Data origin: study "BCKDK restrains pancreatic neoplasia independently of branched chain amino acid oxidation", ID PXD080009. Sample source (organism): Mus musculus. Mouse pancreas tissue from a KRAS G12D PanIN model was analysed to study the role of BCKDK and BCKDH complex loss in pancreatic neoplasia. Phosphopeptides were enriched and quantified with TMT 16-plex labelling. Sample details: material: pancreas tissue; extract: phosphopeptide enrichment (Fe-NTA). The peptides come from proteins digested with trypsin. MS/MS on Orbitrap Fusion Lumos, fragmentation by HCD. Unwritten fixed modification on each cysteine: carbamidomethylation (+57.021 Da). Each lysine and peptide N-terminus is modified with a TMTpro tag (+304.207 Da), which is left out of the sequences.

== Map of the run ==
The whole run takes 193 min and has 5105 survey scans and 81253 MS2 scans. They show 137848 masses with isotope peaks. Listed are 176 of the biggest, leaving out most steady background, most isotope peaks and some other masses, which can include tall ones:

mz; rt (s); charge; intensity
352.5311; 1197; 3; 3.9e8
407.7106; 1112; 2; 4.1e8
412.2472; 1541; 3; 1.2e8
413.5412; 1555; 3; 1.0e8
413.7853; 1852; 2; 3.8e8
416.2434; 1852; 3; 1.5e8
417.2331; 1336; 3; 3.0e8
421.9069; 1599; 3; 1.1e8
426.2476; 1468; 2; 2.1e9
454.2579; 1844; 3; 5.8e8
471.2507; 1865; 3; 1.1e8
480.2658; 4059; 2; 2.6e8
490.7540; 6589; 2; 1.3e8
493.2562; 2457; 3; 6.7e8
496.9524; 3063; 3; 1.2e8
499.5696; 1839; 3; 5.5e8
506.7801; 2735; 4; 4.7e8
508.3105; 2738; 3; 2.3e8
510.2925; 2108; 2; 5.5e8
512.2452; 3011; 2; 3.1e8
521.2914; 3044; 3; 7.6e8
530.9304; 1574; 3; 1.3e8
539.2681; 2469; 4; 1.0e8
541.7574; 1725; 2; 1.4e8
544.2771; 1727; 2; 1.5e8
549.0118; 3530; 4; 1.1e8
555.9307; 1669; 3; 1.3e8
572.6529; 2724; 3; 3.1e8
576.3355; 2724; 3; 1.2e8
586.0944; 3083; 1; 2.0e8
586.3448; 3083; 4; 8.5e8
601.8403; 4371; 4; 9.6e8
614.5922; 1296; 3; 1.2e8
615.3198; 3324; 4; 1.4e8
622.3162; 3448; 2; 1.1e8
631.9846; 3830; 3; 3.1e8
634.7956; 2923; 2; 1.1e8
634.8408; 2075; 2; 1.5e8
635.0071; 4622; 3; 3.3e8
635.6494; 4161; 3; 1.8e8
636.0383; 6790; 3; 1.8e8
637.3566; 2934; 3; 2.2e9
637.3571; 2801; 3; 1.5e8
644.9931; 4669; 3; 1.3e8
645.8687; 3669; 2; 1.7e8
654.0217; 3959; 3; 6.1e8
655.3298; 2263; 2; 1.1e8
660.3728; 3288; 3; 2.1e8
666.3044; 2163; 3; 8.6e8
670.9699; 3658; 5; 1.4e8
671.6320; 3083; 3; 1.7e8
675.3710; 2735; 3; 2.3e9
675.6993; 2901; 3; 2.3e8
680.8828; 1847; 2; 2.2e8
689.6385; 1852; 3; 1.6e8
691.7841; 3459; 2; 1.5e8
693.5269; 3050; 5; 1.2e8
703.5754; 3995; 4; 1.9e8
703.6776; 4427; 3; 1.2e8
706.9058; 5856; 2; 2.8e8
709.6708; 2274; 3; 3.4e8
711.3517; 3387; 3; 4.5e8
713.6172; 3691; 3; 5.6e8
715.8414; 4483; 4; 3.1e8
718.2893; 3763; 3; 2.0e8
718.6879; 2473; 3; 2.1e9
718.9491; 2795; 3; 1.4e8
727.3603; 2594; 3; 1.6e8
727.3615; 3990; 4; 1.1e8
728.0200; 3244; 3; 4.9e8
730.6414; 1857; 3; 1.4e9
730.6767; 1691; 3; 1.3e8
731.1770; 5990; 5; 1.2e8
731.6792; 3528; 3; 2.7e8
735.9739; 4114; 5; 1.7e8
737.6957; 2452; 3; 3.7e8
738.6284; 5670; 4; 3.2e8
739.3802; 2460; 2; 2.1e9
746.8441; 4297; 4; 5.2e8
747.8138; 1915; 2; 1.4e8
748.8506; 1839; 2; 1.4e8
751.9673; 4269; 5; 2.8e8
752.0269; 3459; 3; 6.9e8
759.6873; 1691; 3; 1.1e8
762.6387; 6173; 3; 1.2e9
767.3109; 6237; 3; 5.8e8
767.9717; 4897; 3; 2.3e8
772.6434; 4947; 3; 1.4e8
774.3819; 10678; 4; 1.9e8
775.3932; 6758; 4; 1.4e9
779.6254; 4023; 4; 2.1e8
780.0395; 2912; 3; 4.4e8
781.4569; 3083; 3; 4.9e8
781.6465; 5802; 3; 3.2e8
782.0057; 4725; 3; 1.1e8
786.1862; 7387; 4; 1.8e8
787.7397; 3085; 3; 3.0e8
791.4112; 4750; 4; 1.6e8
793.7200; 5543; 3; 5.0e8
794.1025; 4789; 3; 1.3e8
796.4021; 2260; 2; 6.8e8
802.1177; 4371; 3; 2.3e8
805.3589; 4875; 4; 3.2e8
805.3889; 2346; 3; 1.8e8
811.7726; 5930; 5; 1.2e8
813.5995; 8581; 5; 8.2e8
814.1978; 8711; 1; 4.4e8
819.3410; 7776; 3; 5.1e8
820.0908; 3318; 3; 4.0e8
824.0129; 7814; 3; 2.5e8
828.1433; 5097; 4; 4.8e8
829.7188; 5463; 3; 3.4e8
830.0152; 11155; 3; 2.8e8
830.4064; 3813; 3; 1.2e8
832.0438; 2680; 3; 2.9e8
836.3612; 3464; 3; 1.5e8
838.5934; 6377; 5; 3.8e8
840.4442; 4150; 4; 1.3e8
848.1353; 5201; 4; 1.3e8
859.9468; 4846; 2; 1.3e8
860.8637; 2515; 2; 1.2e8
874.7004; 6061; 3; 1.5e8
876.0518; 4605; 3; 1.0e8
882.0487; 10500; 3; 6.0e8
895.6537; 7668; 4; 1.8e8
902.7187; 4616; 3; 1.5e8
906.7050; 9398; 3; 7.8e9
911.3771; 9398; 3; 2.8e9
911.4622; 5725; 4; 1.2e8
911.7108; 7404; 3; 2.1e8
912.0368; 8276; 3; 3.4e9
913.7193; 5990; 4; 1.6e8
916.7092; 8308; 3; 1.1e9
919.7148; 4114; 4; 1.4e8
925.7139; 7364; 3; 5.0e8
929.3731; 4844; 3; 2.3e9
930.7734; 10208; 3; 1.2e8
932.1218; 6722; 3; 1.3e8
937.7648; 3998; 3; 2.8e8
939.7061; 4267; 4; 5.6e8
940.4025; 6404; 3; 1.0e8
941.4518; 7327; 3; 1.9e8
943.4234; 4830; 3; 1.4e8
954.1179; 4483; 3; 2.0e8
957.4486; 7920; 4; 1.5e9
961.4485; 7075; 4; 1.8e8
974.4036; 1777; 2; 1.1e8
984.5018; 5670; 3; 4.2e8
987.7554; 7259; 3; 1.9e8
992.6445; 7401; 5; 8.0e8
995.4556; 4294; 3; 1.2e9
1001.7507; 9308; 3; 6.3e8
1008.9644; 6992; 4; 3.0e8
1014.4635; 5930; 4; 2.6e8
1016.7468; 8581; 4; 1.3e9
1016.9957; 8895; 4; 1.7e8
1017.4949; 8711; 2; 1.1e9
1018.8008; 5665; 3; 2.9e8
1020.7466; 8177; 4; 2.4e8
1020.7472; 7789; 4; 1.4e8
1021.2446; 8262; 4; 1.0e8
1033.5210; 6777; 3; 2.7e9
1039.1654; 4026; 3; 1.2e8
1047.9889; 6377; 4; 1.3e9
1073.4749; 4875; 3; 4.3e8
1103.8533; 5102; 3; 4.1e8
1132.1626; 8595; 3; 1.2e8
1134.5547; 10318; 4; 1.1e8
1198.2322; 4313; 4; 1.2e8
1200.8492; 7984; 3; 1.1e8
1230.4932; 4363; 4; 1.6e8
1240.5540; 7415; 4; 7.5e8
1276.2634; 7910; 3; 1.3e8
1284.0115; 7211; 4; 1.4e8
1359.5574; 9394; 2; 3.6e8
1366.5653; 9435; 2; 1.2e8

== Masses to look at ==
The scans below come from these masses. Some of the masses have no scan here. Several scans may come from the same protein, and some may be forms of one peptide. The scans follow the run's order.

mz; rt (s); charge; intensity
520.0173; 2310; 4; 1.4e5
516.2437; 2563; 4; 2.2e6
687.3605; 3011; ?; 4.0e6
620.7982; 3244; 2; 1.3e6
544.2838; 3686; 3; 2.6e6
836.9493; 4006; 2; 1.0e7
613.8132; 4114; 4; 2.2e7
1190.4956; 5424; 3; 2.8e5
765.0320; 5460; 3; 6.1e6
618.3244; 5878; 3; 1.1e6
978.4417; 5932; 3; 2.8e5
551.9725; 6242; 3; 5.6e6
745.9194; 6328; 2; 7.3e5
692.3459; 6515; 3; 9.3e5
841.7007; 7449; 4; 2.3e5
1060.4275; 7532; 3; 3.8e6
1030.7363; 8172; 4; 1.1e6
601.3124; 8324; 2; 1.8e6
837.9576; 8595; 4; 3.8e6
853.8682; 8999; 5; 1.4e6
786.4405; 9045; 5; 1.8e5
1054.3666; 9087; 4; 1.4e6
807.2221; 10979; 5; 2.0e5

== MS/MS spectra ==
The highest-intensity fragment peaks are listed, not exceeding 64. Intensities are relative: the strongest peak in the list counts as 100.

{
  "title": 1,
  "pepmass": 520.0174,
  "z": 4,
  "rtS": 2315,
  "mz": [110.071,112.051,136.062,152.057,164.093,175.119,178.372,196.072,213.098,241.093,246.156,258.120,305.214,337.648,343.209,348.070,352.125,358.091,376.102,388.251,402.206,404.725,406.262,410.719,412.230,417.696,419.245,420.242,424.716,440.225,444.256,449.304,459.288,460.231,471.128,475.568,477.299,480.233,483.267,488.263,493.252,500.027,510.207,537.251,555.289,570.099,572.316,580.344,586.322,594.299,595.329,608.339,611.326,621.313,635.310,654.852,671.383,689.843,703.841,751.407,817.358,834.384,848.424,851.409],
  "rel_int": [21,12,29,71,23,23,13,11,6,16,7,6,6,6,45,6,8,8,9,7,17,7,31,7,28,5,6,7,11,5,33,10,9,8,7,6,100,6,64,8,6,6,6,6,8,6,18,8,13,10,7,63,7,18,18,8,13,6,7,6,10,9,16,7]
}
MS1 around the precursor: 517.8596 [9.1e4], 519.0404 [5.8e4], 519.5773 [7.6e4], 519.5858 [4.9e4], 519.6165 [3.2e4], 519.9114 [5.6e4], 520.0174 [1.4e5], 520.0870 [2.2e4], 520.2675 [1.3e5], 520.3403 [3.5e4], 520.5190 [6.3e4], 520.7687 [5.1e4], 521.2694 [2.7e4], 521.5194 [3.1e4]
Interpreted peaks: y1+ (175.119) | y2+ (246.156) | y4+ (444.256) | y5+ (572.316) | y6+ (671.383) | y7++ (404.725) | b1+ (420.242) | b6++ (537.251) | b8++ (635.310) | b9++ (703.841) | y5-NH3+ (555.289) | b6-H3PO4++ (488.263) | b8-H3PO4++ (586.322) | b9-H3PO4++ (654.852) | Imm-H (110.071) | intact tag (305.214)
Best match: DTTQRS[Phospho]PVHVQPTAR
Confidence: 60%
Lower-ranked matches: DT[Phospho]TQRSPVHVQPTAR 30%; DTT[Phospho]QRSPVHVQPTAR 10%
Localization is not certain.
Protein: AHNAK nucleoprotein 2 (Ahnak2, A0A7N9VR94)

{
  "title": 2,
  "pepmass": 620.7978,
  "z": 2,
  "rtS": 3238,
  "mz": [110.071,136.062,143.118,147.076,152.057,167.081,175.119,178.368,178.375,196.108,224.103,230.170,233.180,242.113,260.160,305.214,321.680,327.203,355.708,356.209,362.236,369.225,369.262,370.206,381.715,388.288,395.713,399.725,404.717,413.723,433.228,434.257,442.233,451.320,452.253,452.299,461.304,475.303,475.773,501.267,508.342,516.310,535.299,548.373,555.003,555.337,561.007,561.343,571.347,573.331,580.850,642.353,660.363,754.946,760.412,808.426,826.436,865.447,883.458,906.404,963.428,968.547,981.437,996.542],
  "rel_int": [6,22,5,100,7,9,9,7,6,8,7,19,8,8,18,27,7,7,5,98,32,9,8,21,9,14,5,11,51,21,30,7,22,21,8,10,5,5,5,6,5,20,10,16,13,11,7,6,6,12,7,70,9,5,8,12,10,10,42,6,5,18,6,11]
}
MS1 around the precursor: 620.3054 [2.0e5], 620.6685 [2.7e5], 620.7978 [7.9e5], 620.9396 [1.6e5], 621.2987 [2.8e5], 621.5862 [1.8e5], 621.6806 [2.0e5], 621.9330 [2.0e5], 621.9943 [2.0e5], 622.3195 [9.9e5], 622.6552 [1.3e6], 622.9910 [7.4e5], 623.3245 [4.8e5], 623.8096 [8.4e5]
Interpreted peaks: y1+ (147.076) | y2+ (260.160) | y5+ (501.267) | b1+ (362.236) | b3+ (516.310) | b4+ (573.331) | b8+ (981.437) | b5-H3PO4+ (642.353) | b7-H3PO4+ (826.436) | b7-H2O+ (906.404) | b8-H3PO4+ (883.458) | b8-H2O+ (963.428) | b9-H3PO4+ (996.542) | internal PSG-H2O (224.103) | internal PSG (242.113) | intact tag (305.214)
Best match: GPGGS[Phospho]PSGLQ
Confidence: 99%
Protein: Protein phosphatase 1 regulatory subunit 14A (Ppp1r14a, Q91VC7)

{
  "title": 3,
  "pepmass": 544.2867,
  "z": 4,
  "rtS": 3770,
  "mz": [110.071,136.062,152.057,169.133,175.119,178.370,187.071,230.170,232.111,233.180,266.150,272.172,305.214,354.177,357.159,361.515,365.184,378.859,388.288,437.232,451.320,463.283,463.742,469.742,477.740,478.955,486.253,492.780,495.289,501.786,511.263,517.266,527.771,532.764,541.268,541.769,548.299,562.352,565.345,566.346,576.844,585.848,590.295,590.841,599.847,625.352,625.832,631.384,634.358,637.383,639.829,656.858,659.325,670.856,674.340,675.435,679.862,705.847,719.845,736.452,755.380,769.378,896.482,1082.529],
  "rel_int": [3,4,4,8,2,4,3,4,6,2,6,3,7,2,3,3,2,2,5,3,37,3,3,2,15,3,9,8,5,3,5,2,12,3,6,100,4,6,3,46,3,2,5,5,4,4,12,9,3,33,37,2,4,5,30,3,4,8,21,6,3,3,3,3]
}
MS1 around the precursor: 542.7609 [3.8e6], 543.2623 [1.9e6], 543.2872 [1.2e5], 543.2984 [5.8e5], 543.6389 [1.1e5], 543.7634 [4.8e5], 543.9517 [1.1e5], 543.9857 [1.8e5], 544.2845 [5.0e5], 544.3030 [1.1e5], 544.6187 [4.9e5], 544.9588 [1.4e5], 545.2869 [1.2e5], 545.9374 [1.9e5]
Interpreted peaks: y1+ (451.320) | y2+ (566.346) | y3+ (637.383) | y4+ (736.452) | y5+ (896.482) | b3++ (365.184) | b5++ (477.740) | b6+ (1082.529) | b6++ (541.769) | b7++ (590.295) | b8++ (639.829) | b9++ (719.845) | b10++ (769.378) | b3-H3PO4+ (631.384) | b6-H3PO4++ (492.780) | b6-H2O++ (532.764) | b8-H3PO4++ (590.841) | b9-H3PO4++ (670.856) | internal AD (187.071) | internal PQQ (354.177) | internal PVC (357.159) | intact tag (305.214)
Best match: TRS[Phospho]PQQPVCVADK
Confidence: 75%
Lower-ranked matches: T[Phospho]RSPQQPVCVADK 25%
Localization is not certain.
Protein: Ribosomal RNA processing protein 36 homolog (Rrp36, Q3UFY0)

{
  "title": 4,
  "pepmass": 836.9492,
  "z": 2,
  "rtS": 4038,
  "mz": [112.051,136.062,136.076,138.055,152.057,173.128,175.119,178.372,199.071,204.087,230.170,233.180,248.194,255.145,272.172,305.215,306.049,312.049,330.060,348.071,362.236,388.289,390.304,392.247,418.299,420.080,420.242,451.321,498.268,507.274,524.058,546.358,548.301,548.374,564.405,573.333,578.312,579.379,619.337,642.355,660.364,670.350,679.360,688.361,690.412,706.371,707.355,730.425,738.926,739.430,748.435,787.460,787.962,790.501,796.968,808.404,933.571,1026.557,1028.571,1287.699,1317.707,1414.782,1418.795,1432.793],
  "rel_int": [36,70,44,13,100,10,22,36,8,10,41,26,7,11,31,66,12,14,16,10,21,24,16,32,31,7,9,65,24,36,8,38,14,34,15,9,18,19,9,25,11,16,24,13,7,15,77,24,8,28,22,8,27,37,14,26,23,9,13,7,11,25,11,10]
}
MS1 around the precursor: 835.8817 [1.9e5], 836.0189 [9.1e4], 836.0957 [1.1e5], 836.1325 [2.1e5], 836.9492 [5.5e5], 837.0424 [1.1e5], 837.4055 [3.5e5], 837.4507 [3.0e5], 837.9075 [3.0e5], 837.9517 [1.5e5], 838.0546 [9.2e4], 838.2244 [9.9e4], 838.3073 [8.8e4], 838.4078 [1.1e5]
Compared with scan 2, this peptide measures about 432.30 Da heavier. Shared peaks include scan 2's b1+ and b4+. Moved by the same mass: scan 2's y1+ to 579.379 (y2+ here), y5+ to 933.571 (y6+ here).
Interpreted peaks: y1+ (451.321) | y2+ (579.379) | y6+ (933.571) | b1+ (362.236) | b4+ (573.333) | b5-H3PO4+ (642.355) | precursor-H3PO4++ (787.962) | intact tag (305.215)
Best match: GPGGS[Phospho]PSGLQK
Confidence: 65%
Lower-ranked matches: GPGGSPS[Phospho]GLQK 25%
Localization is not certain.
Protein: Protein phosphatase 1 regulatory subunit 14A (Ppp1r14a, Q91VC7)

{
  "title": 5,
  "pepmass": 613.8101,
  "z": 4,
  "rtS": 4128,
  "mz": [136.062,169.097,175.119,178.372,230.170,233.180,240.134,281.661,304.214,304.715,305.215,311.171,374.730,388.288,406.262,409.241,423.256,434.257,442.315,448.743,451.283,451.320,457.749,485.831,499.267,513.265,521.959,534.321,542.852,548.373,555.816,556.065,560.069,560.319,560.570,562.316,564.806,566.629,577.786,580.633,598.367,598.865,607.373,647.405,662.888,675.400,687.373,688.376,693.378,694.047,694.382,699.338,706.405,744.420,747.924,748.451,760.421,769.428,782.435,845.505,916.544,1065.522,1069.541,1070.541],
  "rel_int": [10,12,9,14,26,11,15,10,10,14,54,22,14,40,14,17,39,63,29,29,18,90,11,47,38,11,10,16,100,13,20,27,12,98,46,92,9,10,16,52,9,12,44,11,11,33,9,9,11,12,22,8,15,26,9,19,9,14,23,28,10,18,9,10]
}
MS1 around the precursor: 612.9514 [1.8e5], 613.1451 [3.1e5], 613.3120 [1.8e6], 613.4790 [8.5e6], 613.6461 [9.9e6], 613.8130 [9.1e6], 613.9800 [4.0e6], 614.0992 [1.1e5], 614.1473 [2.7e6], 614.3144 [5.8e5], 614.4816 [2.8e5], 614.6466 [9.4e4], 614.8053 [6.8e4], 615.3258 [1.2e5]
Interpreted peaks: y1+ (451.320) | y2++ (442.315) | y3++ (485.831) | y4++ (542.852) | y5++ (607.373) | b1+ (434.257) | b2+ (562.316) | b3+ (675.400) | y5-H2O++ (598.367) | y5-NH3++ (598.865) | y6-H2O++ (662.888) | y7-H3PO4++ (706.405) | b4-H3PO4+ (744.420) | a1+ (406.262) | a2+ (534.321) | a3+ (647.405) | intact tag (305.215)
Best match: EQLS[Phospho]TS[Phospho]EENSKK
Confidence: 70%
Lower-ranked matches: EQLST[Phospho]S[Phospho]EENSKK 20%; EQLS[Phospho]T[Phospho]SEENSKK 5%
Localization is not certain.
Protein: Alpha-S2-casein (CSN1S2, P02663, Bos taurus), a common contaminant

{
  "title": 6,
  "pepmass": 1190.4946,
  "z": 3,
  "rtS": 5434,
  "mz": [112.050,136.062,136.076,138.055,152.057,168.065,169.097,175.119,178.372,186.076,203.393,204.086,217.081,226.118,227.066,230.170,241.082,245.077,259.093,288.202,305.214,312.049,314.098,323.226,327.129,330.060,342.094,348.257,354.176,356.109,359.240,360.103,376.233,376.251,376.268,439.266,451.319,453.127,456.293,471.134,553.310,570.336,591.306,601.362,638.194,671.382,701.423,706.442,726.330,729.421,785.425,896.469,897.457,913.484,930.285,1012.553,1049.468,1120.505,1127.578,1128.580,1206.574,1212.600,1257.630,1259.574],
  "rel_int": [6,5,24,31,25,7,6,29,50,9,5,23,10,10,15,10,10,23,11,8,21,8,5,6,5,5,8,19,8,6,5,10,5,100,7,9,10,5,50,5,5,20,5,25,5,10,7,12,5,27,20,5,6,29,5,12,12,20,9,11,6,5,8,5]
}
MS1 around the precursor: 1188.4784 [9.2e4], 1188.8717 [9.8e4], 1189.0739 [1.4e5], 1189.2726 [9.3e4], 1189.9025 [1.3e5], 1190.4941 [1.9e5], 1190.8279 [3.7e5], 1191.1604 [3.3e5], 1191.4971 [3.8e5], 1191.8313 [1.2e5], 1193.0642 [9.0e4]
Interpreted peaks: y1+ (175.119) | y2+ (288.202) | y3+ (359.240) | y4+ (456.293) | y5+ (570.336) | y6+ (671.382) | y7+ (785.425) | y8+ (913.484) | y9+ (1012.553) | y10+ (1127.578) | b1+ (376.251) | b3+ (601.362) | b4+ (729.421) | y4-NH3+ (439.266) | y5-NH3+ (553.310) | a1+ (348.257) | a4+ (701.423) | internal PA (169.097) | internal ED-CO (217.081) | internal PQ (226.118) | internal ED-H2O (227.066) | internal ED (245.077) | internal DED-H2O (342.094) | internal PQQ (354.176) | internal DED (360.103) | Imm-Y (136.076) | intact tag (305.214) | y10+ isotope (1128.580)
Best match: APQQYS[Phospho]EDEDDYEDEDEDVQNTNPAIR
Confidence: 60%
Lower-ranked matches: APQQY[Phospho]SEDEDDYEDEDEDVQNTNPAIR 30%; APQQYSEDEDDY[Phospho]EDEDEDVQNTNPAIR 10%
Localization is not certain.
Protein: Ubiquitin carboxyl-terminal hydrolase BAP1 (Bap1, Q99PU7)

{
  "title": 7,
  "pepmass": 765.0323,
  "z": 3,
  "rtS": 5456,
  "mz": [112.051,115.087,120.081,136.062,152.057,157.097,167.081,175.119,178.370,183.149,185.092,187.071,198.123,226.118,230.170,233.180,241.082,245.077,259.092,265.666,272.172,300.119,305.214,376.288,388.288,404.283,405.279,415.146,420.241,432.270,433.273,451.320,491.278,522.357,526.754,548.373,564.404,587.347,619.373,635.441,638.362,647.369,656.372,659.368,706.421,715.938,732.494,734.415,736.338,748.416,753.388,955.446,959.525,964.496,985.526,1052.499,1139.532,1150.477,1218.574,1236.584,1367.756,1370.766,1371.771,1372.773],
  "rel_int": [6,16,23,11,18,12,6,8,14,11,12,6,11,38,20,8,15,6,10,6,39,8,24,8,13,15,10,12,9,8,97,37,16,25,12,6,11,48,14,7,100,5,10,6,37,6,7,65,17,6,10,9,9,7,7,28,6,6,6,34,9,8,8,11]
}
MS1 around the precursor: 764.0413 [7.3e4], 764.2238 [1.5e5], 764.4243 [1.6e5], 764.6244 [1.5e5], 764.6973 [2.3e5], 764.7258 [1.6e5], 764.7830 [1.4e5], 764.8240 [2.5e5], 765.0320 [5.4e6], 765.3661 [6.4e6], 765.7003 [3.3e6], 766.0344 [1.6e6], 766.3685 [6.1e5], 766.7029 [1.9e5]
Interpreted peaks: y1+ (175.119) | y2+ (272.172) | y6+ (736.338) | y10+ (1150.477) | b1+ (433.273) | b3+ (587.347) | b4+ (734.415) | b6+ (959.525) | y6-H3PO4+ (638.362) | y7-H3PO4+ (753.388) | y9-H3PO4+ (955.446) | y10-H3PO4+ (1052.499) | y10-H3PO4++ (526.754) | y11-H3PO4+ (1139.532) | y12-H3PO4+ (1236.584) | a1+ (405.279) | a4+ (706.421) | internal PS-CO (157.097) | internal PS-H2O (167.081) | internal PS (185.092) | internal PQ-CO (198.123) | internal PQ (226.118) | internal PSD (300.119) | internal PSDD (415.146) | Imm-F (120.081) | intact tag (305.214)
Best match: QPGFPQPSPSDDPSLS[Phospho]PR
Confidence: 90%
Lower-ranked matches: QPGFPQPSPSDDPS[Phospho]LSPR 5%
Localization is not certain.
Protein: Protein phosphatase 1 regulatory subunit 14A (Ppp1r14a, Q91VC7)

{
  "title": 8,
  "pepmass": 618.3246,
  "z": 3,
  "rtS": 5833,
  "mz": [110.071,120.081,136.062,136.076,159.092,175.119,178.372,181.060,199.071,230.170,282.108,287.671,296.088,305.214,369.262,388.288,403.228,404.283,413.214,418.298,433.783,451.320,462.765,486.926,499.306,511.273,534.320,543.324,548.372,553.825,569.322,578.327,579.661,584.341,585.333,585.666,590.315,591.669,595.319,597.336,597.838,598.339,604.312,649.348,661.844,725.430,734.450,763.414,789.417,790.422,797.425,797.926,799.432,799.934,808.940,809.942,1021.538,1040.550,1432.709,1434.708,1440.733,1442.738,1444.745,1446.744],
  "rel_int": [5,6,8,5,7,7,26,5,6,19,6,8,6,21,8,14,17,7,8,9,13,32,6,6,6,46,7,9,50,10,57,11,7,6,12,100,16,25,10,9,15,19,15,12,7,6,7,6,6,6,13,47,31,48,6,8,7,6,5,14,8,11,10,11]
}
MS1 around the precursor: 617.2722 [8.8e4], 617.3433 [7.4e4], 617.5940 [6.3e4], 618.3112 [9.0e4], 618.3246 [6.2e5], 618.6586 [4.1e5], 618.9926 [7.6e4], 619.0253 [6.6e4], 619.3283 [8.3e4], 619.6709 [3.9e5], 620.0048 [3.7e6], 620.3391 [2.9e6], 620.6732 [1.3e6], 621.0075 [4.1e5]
Interpreted peaks: y1+ (451.320) | y2+ (548.372) | y3+ (734.450) | b2+ (534.320) | b3+ (649.348) | b4++ (403.228) | y6-H3PO4++ (553.825) | b6-H3PO4+ (1021.538) | b6-H3PO4++ (511.273) | b7-H3PO4++ (604.312) | precursor-H3PO4+++ (585.666) | Imm-F (120.081) | Imm-W (159.092) | intact tag (305.214)
Best match: TQDRFS[Phospho]WPK
Confidence: 99%
Protein: AHNAK nucleoprotein 2 (Ahnak2, A0A7N9VR94)

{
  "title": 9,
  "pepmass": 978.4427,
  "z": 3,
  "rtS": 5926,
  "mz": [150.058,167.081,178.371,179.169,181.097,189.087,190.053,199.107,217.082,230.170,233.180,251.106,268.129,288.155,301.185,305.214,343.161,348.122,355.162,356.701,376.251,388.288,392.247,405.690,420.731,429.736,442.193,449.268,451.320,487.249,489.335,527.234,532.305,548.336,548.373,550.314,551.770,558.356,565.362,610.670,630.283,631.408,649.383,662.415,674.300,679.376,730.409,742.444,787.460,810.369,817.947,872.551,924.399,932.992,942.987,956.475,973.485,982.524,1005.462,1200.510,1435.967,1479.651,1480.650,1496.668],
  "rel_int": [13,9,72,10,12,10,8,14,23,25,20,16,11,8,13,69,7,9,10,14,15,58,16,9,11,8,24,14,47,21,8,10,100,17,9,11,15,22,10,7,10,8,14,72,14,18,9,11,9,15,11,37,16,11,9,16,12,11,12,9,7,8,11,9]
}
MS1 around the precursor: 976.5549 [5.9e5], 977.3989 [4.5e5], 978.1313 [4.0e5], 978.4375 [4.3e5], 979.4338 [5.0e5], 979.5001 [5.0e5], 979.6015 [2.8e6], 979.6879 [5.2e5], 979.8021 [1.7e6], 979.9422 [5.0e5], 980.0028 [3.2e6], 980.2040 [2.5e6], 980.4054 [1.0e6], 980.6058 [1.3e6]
Interpreted peaks: y1+ (150.058) | y2+ (251.106) | y9+ (924.399) | b1+ (392.247) | b2+ (449.268) | b3+ (630.283) | b8+ (1200.510) | b12++ (1005.462) | y3-H2O+ (348.122) | b3-H3PO4+ (532.305) | b5-H3PO4+ (730.409) | b5-H2O+ (810.369) | b7-H3PO4+ (973.485) | b11-H3PO4+ (1479.651) | b12-H3PO4++ (956.475) | internal PTQD (442.193) | internal KPT (631.408) | internal MDK (679.376) | intact tag (305.214) | b11-H3PO4+ isotope (1480.650)
Best match: SGT[Phospho]PTQDEMMDKPTSSSVDTM
Confidence: 98%
Protein: Regulation of nuclear pre-mRNA domain-containing protein 2 (Rprd2, Q6NXI6)

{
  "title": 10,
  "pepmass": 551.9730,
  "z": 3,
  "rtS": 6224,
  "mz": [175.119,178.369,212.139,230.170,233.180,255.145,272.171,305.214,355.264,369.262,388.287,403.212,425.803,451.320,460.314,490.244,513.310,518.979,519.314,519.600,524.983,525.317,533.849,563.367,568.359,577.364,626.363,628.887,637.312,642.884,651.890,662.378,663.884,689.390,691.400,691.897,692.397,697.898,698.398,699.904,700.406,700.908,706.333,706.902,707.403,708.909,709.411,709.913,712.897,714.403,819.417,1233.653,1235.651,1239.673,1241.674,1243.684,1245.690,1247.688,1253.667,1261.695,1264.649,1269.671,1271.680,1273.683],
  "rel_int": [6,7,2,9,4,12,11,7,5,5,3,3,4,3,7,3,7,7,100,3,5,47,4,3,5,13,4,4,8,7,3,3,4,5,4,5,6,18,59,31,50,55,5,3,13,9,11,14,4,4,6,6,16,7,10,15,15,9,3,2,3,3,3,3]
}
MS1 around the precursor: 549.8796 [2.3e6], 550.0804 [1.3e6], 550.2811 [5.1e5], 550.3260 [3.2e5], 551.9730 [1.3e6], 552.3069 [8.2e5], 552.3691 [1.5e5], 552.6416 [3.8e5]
Interpreted peaks: y1+ (175.119) | y2+ (272.171) | y3+ (403.212) | y4+ (490.244) | y5+ (637.312) | b1++ (369.262) | b2++ (425.803) | y2-NH3+ (255.145) | y6-H3PO4+ (706.333) | y7-H3PO4+ (819.417) | b3-H3PO4++ (460.314) | b4-H3PO4++ (533.849) | b5-H3PO4++ (577.364) | b6-H3PO4++ (642.884) | precursor-H3PO4+++ (519.314) | intact tag (305.214)
Best match: KLS[Phospho]FSMPR
Confidence: 99%
Protein: AHNAK nucleoprotein 2 (Ahnak2, A0A7N9VR94)

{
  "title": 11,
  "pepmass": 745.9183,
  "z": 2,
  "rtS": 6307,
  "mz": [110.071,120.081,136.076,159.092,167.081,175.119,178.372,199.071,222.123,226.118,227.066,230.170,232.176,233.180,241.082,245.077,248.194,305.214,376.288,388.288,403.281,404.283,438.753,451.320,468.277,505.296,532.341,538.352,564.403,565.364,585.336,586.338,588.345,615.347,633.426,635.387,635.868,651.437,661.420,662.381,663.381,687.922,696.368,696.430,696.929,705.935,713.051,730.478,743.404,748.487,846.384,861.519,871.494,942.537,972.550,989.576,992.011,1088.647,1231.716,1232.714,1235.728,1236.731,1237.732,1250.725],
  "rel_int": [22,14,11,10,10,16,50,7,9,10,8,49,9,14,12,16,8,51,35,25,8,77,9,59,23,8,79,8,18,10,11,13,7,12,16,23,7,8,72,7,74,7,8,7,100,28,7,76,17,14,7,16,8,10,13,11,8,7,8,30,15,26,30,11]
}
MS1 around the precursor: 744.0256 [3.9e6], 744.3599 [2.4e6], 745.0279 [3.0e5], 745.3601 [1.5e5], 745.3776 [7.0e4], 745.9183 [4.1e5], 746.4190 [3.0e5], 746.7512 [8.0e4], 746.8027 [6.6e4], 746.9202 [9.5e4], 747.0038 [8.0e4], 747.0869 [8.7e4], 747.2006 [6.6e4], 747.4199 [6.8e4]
Interpreted peaks: y1+ (451.320) | y2+ (564.403) | b1+ (404.283) | b2+ (532.341) | b3+ (663.381) | y3-H3PO4+ (633.426) | y4-H3PO4+ (730.478) | y5-H3PO4+ (861.519) | y6-H3PO4+ (989.576) | b4-NH3+ (743.404) | b6-H3PO4+ (942.537) | a1+ (376.288) | a3+ (635.387) | precursor-H3PO4++ (696.929) | intact tag (305.214)
Best match: VQMPS[Phospho]LK
Confidence: 90%
Protein: AHNAK nucleoprotein 2 (Ahnak2, A0A7N9VR94)

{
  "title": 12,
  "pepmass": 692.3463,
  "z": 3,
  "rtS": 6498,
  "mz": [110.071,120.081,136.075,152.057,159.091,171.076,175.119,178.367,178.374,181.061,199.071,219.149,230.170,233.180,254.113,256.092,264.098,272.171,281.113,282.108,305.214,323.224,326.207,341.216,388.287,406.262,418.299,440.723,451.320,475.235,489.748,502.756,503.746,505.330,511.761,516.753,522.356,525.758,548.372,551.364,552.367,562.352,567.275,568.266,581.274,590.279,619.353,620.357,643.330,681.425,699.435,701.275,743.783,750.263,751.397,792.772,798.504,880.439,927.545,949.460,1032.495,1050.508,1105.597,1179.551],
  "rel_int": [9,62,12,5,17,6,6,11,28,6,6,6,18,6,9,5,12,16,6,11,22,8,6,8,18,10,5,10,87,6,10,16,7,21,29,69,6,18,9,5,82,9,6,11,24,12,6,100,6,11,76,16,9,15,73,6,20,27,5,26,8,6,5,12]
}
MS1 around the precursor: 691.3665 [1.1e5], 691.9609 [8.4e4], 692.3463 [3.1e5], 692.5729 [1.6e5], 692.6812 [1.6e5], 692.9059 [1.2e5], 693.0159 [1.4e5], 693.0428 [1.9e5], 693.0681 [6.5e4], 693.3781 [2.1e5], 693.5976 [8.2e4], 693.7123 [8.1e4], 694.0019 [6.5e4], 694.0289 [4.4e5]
Interpreted peaks: y1+ (451.320) | y2+ (552.367) | y3+ (699.435) | y4+ (798.504) | y5+ (927.545) | b1+ (406.262) | b2+ (505.330) | b3+ (620.357) | b4+ (751.397) | b5+ (880.439) | y3-H2O+ (681.425) | y3-H2O++ (341.216) | b6-H3PO4+ (949.460) | b7-H3PO4+ (1050.508) | b8-H3PO4+ (1179.551) | Imm-F (120.081) | intact tag (305.214)
Best match: TVDMES[Phospho]TEVFTK
Confidence: 95%
Protein: Alpha-S2-casein (CSN1S2, P02663, Bos taurus), a common contaminant

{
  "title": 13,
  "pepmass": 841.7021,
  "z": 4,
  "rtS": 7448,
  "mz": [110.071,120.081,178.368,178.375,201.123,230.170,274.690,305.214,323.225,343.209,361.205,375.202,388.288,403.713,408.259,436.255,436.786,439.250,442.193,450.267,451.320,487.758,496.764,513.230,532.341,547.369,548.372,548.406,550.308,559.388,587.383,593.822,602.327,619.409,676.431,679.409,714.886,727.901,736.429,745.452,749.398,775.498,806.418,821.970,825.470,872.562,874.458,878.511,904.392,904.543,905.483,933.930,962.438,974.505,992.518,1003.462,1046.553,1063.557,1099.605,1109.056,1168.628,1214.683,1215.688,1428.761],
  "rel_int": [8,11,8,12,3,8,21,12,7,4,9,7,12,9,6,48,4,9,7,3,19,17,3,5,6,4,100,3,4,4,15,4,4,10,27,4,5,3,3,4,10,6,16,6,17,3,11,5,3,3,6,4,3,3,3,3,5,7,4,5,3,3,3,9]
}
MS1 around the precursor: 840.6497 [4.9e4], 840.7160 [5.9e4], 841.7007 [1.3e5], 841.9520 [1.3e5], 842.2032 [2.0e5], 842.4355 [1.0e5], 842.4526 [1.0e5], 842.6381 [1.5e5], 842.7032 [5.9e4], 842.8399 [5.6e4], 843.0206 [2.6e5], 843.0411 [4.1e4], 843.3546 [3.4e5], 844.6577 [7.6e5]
Interpreted peaks: y1+ (451.320) | y2+ (548.372) | y2++ (274.690) | y3+ (619.409) | y4+ (676.431) | y5+ (775.498) | y6+ (904.543) | b1+ (436.255) | b5+ (904.392) | b6+ (1003.462) | b11++ (874.458) | b3-H3PO4+ (602.327) | b4-H3PO4+ (749.398) | b5-H3PO4+ (806.418) | b6-H3PO4+ (905.483) | b7-H3PO4+ (992.518) | b8-H3PO4+ (1063.557) | b11-H3PO4++ (825.470) | a1+ (408.259) | internal SL (201.123) | internal PSQE (442.193) | internal PSQEA (513.230) | internal PGK (587.383) | internal KPSQ (745.452) | Imm-F (120.081) | intact tag (305.214)
Best match: MPS[Phospho]FGVSAPGKPSQEASLEVGAPK
Confidence: 99%
Protein: AHNAK nucleoprotein 2 (Ahnak2, A0A7N9VR94)

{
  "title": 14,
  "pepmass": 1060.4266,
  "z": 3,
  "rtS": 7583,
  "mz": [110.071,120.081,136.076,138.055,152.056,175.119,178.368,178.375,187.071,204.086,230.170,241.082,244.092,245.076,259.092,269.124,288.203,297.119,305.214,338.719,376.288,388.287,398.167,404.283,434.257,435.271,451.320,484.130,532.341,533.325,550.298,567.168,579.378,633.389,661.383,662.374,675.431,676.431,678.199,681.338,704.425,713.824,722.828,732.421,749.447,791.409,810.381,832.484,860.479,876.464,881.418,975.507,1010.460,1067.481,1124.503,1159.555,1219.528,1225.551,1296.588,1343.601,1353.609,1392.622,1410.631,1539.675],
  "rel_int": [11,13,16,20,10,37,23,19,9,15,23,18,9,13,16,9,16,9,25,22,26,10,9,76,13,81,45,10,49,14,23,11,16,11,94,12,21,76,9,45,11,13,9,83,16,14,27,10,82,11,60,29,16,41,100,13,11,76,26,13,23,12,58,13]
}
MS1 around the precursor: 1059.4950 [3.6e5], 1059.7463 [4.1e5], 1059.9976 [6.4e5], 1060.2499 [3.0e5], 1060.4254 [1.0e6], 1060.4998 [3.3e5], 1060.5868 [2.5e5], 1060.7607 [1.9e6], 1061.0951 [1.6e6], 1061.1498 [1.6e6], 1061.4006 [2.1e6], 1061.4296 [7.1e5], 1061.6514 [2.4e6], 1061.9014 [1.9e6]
Interpreted peaks: y1+ (175.119) | y2+ (288.203) | y3+ (435.271) | y4+ (550.298) | y5+ (681.338) | y6+ (810.381) | y7+ (881.418) | y8+ (1010.460) | y9+ (1067.481) | y10+ (1124.503) | y11+ (1225.551) | y12+ (1296.588) | y13+ (1353.609) | y14+ (1410.631) | y15+ (1539.675) | b1+ (404.283) | b2+ (532.341) | b3+ (661.383) | b4+ (732.421) | b5+ (860.479) | b6+ (975.507) | y14-H2O+ (1392.622) | b8-H3PO4+ (1159.555) | a1+ (376.288) | a3+ (633.389) | a4+ (704.425) | a5+ (832.484) | internal EG (187.071) | internal QD (244.092) | Imm-F (120.081) | intact tag (305.214)
Best match: VQEAQDS[Phospho]DS[Phospho]DTEGGATGGEAEMDFLR
Confidence: 55%
Lower-ranked matches: VQEAQDS[Phospho]DSDT[Phospho]EGGATGGEAEMDFLR 35%; VQEAQDSDS[Phospho]DT[Phospho]EGGATGGEAEMDFLR 10%
Localization is not certain.
Protein: NAD-dependent protein deacetylase sirtuin-2 (Sirt2, Q8VDQ8)

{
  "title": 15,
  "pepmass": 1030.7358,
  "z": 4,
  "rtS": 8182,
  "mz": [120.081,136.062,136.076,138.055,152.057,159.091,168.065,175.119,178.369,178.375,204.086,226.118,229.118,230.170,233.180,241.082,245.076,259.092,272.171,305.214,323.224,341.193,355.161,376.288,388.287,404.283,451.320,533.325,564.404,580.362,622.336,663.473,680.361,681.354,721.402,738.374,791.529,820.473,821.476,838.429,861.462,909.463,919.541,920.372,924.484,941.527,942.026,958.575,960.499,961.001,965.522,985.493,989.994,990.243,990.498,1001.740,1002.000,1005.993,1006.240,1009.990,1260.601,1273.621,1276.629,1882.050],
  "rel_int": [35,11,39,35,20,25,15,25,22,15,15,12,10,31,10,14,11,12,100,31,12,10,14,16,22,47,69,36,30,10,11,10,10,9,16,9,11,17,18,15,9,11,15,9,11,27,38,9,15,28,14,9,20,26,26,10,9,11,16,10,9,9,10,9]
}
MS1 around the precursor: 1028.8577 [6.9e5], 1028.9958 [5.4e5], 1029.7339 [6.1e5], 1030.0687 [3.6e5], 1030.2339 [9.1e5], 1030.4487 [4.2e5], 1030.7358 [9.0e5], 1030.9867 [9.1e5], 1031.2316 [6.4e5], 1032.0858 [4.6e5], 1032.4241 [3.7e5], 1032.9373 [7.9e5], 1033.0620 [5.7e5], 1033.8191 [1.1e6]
Interpreted peaks: nothing assigned
Best match: none found

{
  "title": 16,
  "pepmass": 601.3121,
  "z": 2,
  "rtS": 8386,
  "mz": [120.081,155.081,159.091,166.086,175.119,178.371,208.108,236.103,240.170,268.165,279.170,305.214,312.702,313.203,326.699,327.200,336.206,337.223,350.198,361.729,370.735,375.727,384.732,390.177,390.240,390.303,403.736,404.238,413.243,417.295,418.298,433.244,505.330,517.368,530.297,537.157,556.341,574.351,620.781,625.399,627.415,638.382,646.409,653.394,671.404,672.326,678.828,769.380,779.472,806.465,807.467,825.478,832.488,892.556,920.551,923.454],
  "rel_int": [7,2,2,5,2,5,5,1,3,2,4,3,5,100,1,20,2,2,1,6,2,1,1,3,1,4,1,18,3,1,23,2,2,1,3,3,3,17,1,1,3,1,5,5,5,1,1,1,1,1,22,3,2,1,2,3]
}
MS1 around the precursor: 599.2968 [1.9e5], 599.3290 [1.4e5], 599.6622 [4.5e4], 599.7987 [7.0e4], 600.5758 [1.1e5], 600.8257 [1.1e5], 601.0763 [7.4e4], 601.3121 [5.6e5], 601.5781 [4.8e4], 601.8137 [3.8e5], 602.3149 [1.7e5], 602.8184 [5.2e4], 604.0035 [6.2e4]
Interpreted peaks: y1+ (166.086) | y2+ (279.170) | y4+ (433.244) | y5+ (530.297) | b1+ (418.298) | b2+ (505.330) | b3+ (672.326) | b4+ (769.380) | b6+ (923.454) | b3-H3PO4+ (574.351) | b4-H3PO4+ (671.404) | b6-H3PO4+ (825.478) | a1+ (390.303) | internal PGL (268.165) | Imm-F (120.081) | intact tag (305.214)
Best match: LSS[Phospho]PPGLF
Confidence: 98%
Protein: Regulation of nuclear pre-mRNA domain-containing protein 2 (Rprd2, Q6NXI6)

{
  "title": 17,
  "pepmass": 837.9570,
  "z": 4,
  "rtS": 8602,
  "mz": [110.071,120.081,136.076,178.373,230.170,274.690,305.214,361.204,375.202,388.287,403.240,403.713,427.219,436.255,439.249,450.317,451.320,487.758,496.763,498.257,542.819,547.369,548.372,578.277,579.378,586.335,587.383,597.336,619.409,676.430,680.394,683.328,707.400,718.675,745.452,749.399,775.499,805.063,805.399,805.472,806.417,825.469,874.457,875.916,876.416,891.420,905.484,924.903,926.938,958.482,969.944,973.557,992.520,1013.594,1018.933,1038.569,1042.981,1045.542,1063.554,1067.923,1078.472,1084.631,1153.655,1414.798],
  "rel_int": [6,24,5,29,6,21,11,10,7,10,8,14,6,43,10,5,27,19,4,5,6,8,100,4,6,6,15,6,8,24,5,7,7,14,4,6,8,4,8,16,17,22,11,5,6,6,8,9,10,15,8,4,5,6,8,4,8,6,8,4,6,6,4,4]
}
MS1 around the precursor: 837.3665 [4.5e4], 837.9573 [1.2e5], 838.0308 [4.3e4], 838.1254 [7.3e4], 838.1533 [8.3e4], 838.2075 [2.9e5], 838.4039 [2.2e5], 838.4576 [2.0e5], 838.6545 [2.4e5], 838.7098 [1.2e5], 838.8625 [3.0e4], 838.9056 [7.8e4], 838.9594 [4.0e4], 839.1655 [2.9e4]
Interpreted peaks: y1+ (451.320) | y2+ (548.372) | y2++ (274.690) | y3+ (619.409) | y4+ (676.430) | y5+ (775.499) | b1+ (436.255) | b11++ (874.457) | b4-H3PO4+ (749.399) | b5-H3PO4+ (806.417) | b6-H3PO4+ (905.484) | b7-H3PO4+ (992.520) | b8-H3PO4+ (1063.554) | b11-H3PO4++ (825.469) | b15-H3PO4++ (1038.569) | internal PSLE (427.219) | internal PSLEA (498.257) | internal PGK (587.383) | Imm-F (120.081) | intact tag (305.214)
Best match: MPS[Phospho]FGVSAPGKPSLEASLEVGAPK
Confidence: 99%
Protein: AHNAK nucleoprotein 2 (Ahnak2, A0A7N9VR94)

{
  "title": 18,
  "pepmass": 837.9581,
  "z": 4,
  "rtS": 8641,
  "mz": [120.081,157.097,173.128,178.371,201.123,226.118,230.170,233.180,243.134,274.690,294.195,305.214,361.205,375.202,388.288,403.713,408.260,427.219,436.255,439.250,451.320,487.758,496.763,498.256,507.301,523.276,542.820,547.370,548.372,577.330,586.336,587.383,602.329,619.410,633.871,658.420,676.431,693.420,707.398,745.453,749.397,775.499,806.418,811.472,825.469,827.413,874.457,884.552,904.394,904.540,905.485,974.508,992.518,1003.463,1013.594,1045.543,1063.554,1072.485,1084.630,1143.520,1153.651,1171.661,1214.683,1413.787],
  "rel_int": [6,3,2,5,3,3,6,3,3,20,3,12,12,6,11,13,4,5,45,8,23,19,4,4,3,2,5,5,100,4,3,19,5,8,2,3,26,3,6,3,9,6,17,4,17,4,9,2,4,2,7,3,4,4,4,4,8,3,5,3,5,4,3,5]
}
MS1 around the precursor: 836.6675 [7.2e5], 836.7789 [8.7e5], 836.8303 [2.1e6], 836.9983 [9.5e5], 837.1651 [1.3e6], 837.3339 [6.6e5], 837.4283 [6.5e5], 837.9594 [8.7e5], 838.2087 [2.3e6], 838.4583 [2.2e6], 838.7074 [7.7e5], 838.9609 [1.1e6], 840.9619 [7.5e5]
The same precursor as scan 17. Shared peaks include that scan's b1+, b11++, y1+, y2+, y2++, y3+, y4+ and y5+.
Interpreted peaks: y1+ (451.320) | y2+ (548.372) | y2++ (274.690) | y3+ (619.410) | y4+ (676.431) | y5+ (775.499) | y6+ (904.540) | b1+ (436.255) | b5+ (904.394) | b6+ (1003.463) | b11++ (874.457) | y4-H2O+ (658.420) | b3-H3PO4+ (602.329) | b4-H3PO4+ (749.397) | b5-H3PO4+ (806.418) | b6-H3PO4+ (905.485) | b7-H3PO4+ (992.518) | b7-H2O+ (1072.485) | b8-H3PO4+ (1063.554) | b8-H2O+ (1143.520) | b11-H3PO4++ (825.469) | a1+ (408.260) | internal GV (157.097) | internal SL-CO (173.128) | internal SL (201.123) | internal APG (226.118) | internal LE (243.134) | internal PSLE (427.219) | internal PSLEA (498.256) | internal PGK (587.383) | internal PGKPSL (884.552) | Imm-F (120.081) | intact tag (305.214)
Best match: MPS[Phospho]FGVSAPGKPSLEASLEVGAPK
Confidence: 99%
Protein: AHNAK nucleoprotein 2 (Ahnak2, A0A7N9VR94)

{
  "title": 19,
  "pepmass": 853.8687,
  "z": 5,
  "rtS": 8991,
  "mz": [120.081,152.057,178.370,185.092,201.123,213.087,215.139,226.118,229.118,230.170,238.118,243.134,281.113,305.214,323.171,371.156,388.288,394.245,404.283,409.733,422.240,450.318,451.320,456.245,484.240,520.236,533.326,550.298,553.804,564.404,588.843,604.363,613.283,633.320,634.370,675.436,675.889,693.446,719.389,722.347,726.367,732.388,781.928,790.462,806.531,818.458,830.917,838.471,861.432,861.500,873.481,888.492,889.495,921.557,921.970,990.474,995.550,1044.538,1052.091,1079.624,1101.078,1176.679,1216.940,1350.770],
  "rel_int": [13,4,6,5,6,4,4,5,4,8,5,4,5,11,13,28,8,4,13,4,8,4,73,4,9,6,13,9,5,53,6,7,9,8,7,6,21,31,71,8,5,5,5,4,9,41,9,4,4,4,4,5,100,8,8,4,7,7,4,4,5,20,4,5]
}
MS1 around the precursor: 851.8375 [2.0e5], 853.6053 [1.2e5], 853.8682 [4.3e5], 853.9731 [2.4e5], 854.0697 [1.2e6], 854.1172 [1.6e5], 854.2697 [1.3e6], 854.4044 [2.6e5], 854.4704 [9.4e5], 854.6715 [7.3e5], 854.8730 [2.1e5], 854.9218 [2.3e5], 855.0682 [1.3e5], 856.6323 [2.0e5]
Interpreted peaks: y1+ (451.320) | y2+ (564.404) | y3+ (693.446) | y4+ (806.531) | y5+ (921.557) | y7+ (1079.624) | y8+ (1176.679) | y8++ (588.843) | b1+ (404.283) | b2+ (533.326) | b3+ (604.363) | b4+ (719.389) | b5+ (818.458) | b6+ (889.495) | y3-H2O+ (675.436) | a5+ (790.462) | a6+ (861.500) | internal PS (185.092) | internal LS (201.123) | internal PD (213.087) | internal LE-CO (215.139) | internal PQ (226.118) | internal DL (229.118) | internal LE (243.134) | internal PPQ (323.171) | internal PSAD (371.156) | internal PPQV (422.240) | internal PSADL (484.240) | internal PPQVQ (550.298) | internal PSADLE (613.283) | intact tag (305.214)
Best match: VEADVAPPQVQGDLKT[Phospho]PDLSVQLPSADLELK
Confidence: 55%
Lower-ranked matches: VEADVAPPQVQGDLKTPDLS[Phospho]VQLPSADLELK 30%
Localization is not certain.
Protein: AHNAK nucleoprotein 2 (Ahnak2, A0A7N9VR94)

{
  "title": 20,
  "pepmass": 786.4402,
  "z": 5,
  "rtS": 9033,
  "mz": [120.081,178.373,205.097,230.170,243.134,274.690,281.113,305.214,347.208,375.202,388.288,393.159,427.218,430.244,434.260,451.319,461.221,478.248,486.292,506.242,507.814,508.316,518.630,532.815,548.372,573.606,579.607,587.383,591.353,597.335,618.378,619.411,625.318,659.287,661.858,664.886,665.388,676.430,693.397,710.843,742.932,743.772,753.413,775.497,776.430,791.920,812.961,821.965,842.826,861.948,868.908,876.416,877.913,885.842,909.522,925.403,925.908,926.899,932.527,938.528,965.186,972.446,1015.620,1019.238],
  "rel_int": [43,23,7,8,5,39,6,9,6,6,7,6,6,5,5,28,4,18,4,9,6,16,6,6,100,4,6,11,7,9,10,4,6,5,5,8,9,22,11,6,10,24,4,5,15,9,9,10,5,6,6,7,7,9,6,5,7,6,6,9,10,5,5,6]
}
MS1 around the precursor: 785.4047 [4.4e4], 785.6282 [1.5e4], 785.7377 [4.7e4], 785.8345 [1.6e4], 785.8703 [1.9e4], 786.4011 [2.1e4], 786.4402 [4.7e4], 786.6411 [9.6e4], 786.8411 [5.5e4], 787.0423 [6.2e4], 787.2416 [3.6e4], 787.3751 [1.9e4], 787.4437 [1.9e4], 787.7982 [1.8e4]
Compared with scan 18, this peptide measures about 579.36 Da heavier. Recurring here: scan 18's y1+, y2+, y2++, y3+, y4+ and y5+. Shifted by that mass: that scan's b1+ to 1015.620 (b3+ here).
Interpreted peaks: y1+ (451.319) | y2+ (548.372) | y2++ (274.690) | y3+ (619.411) | y4+ (676.430) | y5+ (775.497) | b3+ (1015.620) | b3++ (508.316) | b8++ (791.920) | b13+++ (776.430) | b5-H3PO4++ (591.353) | b6-H3PO4++ (664.886) | b7-H3PO4++ (693.397) | b8-H3PO4++ (742.932) | b10-H3PO4++ (821.965) | b10-H2O++ (861.948) | internal FG (205.097) | internal LE (243.134) | internal PSLE (427.218) | internal PGK (587.383) | Imm-F (120.081) | intact tag (305.214) | b6-H3PO4++ isotope (665.388)
Best match: FKMPS[Phospho]FGVSAPGKPSLEASLEVGAPK
Confidence: 90%
Protein: AHNAK nucleoprotein 2 (Ahnak2, A0A7N9VR94)

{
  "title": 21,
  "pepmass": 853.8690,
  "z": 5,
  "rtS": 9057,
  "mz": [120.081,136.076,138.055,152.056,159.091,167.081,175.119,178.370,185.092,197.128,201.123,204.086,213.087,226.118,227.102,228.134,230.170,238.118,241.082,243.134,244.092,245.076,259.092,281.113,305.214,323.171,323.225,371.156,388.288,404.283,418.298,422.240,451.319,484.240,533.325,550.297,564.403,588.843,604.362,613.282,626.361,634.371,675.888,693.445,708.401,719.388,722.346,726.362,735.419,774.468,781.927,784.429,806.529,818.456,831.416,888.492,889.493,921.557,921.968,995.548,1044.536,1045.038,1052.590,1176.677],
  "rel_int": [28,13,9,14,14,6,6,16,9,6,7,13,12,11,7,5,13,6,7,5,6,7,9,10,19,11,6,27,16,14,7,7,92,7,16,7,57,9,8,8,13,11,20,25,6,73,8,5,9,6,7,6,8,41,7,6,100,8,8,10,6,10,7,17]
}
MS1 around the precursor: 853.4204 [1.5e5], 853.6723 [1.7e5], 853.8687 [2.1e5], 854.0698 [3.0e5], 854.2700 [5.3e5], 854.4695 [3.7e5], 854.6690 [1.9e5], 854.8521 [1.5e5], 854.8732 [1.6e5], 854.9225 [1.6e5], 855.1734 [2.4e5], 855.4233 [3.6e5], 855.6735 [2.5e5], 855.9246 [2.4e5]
Interpreted peaks: y1+ (451.319) | y2+ (564.403) | y3+ (693.445) | y4+ (806.529) | y5+ (921.557) | y8+ (1176.677) | y8++ (588.843) | b1+ (404.283) | b2+ (533.325) | b3+ (604.362) | b4+ (719.388) | b5+ (818.456) | b6+ (889.493) | internal PS-H2O (167.081) | internal PS (185.092) | internal LS (201.123) | internal PD (213.087) | internal PQ (226.118) | internal QV (228.134) | internal LE (243.134) | internal PPQ (323.171) | internal PSAD (371.156) | internal PPQV (422.240) | internal PSADL (484.240) | internal PPQVQ (550.297) | internal PSADLE (613.282) | intact tag (305.214)
Best match: VEADVAPPQVQGDLKT[Phospho]PDLSVQLPSADLELK
Confidence: 55%
Lower-ranked matches: VEADVAPPQVQGDLKTPDLS[Phospho]VQLPSADLELK 30%
Localization is not certain.
Protein: AHNAK nucleoprotein 2 (Ahnak2, A0A7N9VR94)

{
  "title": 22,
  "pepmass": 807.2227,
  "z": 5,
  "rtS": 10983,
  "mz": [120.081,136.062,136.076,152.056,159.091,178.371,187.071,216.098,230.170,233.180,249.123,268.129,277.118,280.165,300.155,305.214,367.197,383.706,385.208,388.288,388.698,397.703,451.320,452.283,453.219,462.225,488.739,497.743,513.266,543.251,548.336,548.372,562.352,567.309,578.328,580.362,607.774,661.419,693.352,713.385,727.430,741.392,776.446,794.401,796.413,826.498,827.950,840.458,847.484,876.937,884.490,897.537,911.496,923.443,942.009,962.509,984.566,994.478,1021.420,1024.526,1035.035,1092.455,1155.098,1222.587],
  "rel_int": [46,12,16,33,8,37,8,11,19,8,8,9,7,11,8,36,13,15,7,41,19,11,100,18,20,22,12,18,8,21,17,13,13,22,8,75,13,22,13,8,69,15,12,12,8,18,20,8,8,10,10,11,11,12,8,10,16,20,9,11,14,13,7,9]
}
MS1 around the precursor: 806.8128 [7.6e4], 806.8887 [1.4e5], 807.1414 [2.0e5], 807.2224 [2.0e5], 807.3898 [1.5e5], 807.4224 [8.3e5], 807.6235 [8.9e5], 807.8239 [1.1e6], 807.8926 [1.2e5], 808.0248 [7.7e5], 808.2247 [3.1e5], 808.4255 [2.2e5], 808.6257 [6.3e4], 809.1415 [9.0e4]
Interpreted peaks: y1+ (451.320) | y2+ (580.362) | y3+ (727.430) | y4+ (826.498) | y5+ (897.537) | y6+ (984.566) | b1+ (452.283) | y2-H2O+ (562.352) | b4-NH3+ (693.352) | b5-NH3+ (794.401) | b6-NH3+ (923.443) | b7-NH3+ (994.478) | b9-NH3+ (1222.587) | b10-NH3++ (827.950) | b11-NH3++ (884.490) | b12-NH3++ (942.009) | b14-NH3++ (1035.035) | internal DA (187.071) | internal SQ (216.098) | internal FE-CO (249.123) | internal FE (277.118) | internal ALD (300.155) | internal PTVS (385.208) | internal PTVSQ (513.266) | internal DK (548.336) | internal LDK (661.419) | internal DKLD (776.446) | Imm-F (120.081) | intact tag (305.214)
Best match: FNGSTEALDKLDADAVS[Phospho]PTVSQLSAVFEK
Confidence: 50%
Lower-ranked matches: FNGSTEALDKLDADAVSPTVS[Phospho]QLSAVFEK 10%; FNGS[Phospho]TEALDKLDADAVSPTVSQLSAVFEK 10%; FNGST[Phospho]EALDKLDADAVSPTVSQLSAVFEK 5%
Localization is not certain.
Protein: Neurabin-2 (Ppp1r9b, Q6R891)

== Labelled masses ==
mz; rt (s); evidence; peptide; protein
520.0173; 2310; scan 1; DTTQRS[Phospho]PVHVQPTAR (site uncertain); Ahnak2
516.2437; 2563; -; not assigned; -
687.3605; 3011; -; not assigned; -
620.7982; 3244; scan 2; GPGGS[Phospho]PSGLQ; Ppp1r14a
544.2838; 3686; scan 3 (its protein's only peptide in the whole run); TRS[Phospho]PQQPVCVADK (site uncertain); Rrp36 (rests on one peptide)
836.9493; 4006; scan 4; GPGGS[Phospho]PSGLQK (site uncertain); Ppp1r14a
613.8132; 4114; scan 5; EQLS[Phospho]TS[Phospho]EENSKK (site uncertain); CSN1S2 of Bos taurus, a contaminant
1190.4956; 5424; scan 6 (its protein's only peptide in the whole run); APQQYS[Phospho]EDEDDYEDEDEDVQNTNPAIR (site uncertain); Bap1 (rests on one peptide)
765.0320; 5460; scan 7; QPGFPQPSPSDDPSLS[Phospho]PR (site uncertain); Ppp1r14a
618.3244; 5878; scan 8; TQDRFS[Phospho]WPK; Ahnak2
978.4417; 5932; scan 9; SGT[Phospho]PTQDEMMDKPTSSSVDTM; Rprd2
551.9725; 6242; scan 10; KLS[Phospho]FSMPR; Ahnak2
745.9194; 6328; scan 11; VQMPS[Phospho]LK; Ahnak2
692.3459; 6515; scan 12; TVDMES[Phospho]TEVFTK; CSN1S2 of Bos taurus, a contaminant
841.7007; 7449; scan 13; MPS[Phospho]FGVSAPGKPSQEASLEVGAPK; Ahnak2
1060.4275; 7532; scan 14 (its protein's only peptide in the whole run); VQEAQDS[Phospho]DS[Phospho]DTEGGATGGEAEMDFLR (site uncertain); Sirt2 (rests on one peptide)
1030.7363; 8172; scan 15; not assigned; -
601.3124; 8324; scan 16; LSS[Phospho]PPGLF; Rprd2
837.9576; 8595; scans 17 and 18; MPS[Phospho]FGVSAPGKPSLEASLEVGAPK; Ahnak2
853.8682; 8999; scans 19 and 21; VEADVAPPQVQGDLKT[Phospho]PDLSVQLPSADLELK (site uncertain); Ahnak2
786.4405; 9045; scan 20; FKMPS[Phospho]FGVSAPGKPSLEASLEVGAPK; Ahnak2
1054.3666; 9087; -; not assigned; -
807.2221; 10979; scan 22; FNGSTEALDKLDADAVS[Phospho]PTVSQLSAVFEK (site uncertain); Ppp1r9b

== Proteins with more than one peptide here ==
- Scans 1, 8, 10, 11, 13, 17, 18, 19, 20 and 21: 8 peptides of AHNAK nucleoprotein 2 (Ahnak2, A0A7N9VR94). These scans cover residues 247-255, 499-555, 593-599, 1711-1734, 2764-2771 and 3378-3392 of its 3501 residues.
- Scans 2, 4 and 7: 3 peptides of Protein phosphatase 1 regulatory subunit 14A (Ppp1r14a, Q91VC7). These scans cover residues 22-32 and 121-138 of its 147 residues.
- Scans 5 and 12: 2 peptides of Alpha-S2-casein (CSN1S2, P02663, Bos taurus), a common contaminant. These scans cover residues 141-164 of its 222 residues.
- Scans 9 and 16: 2 peptides of Regulation of nuclear pre-mRNA domain-containing protein 2 (Rprd2, Q6NXI6). These scans cover residues 749-769 and 925-932 of its 1469 residues.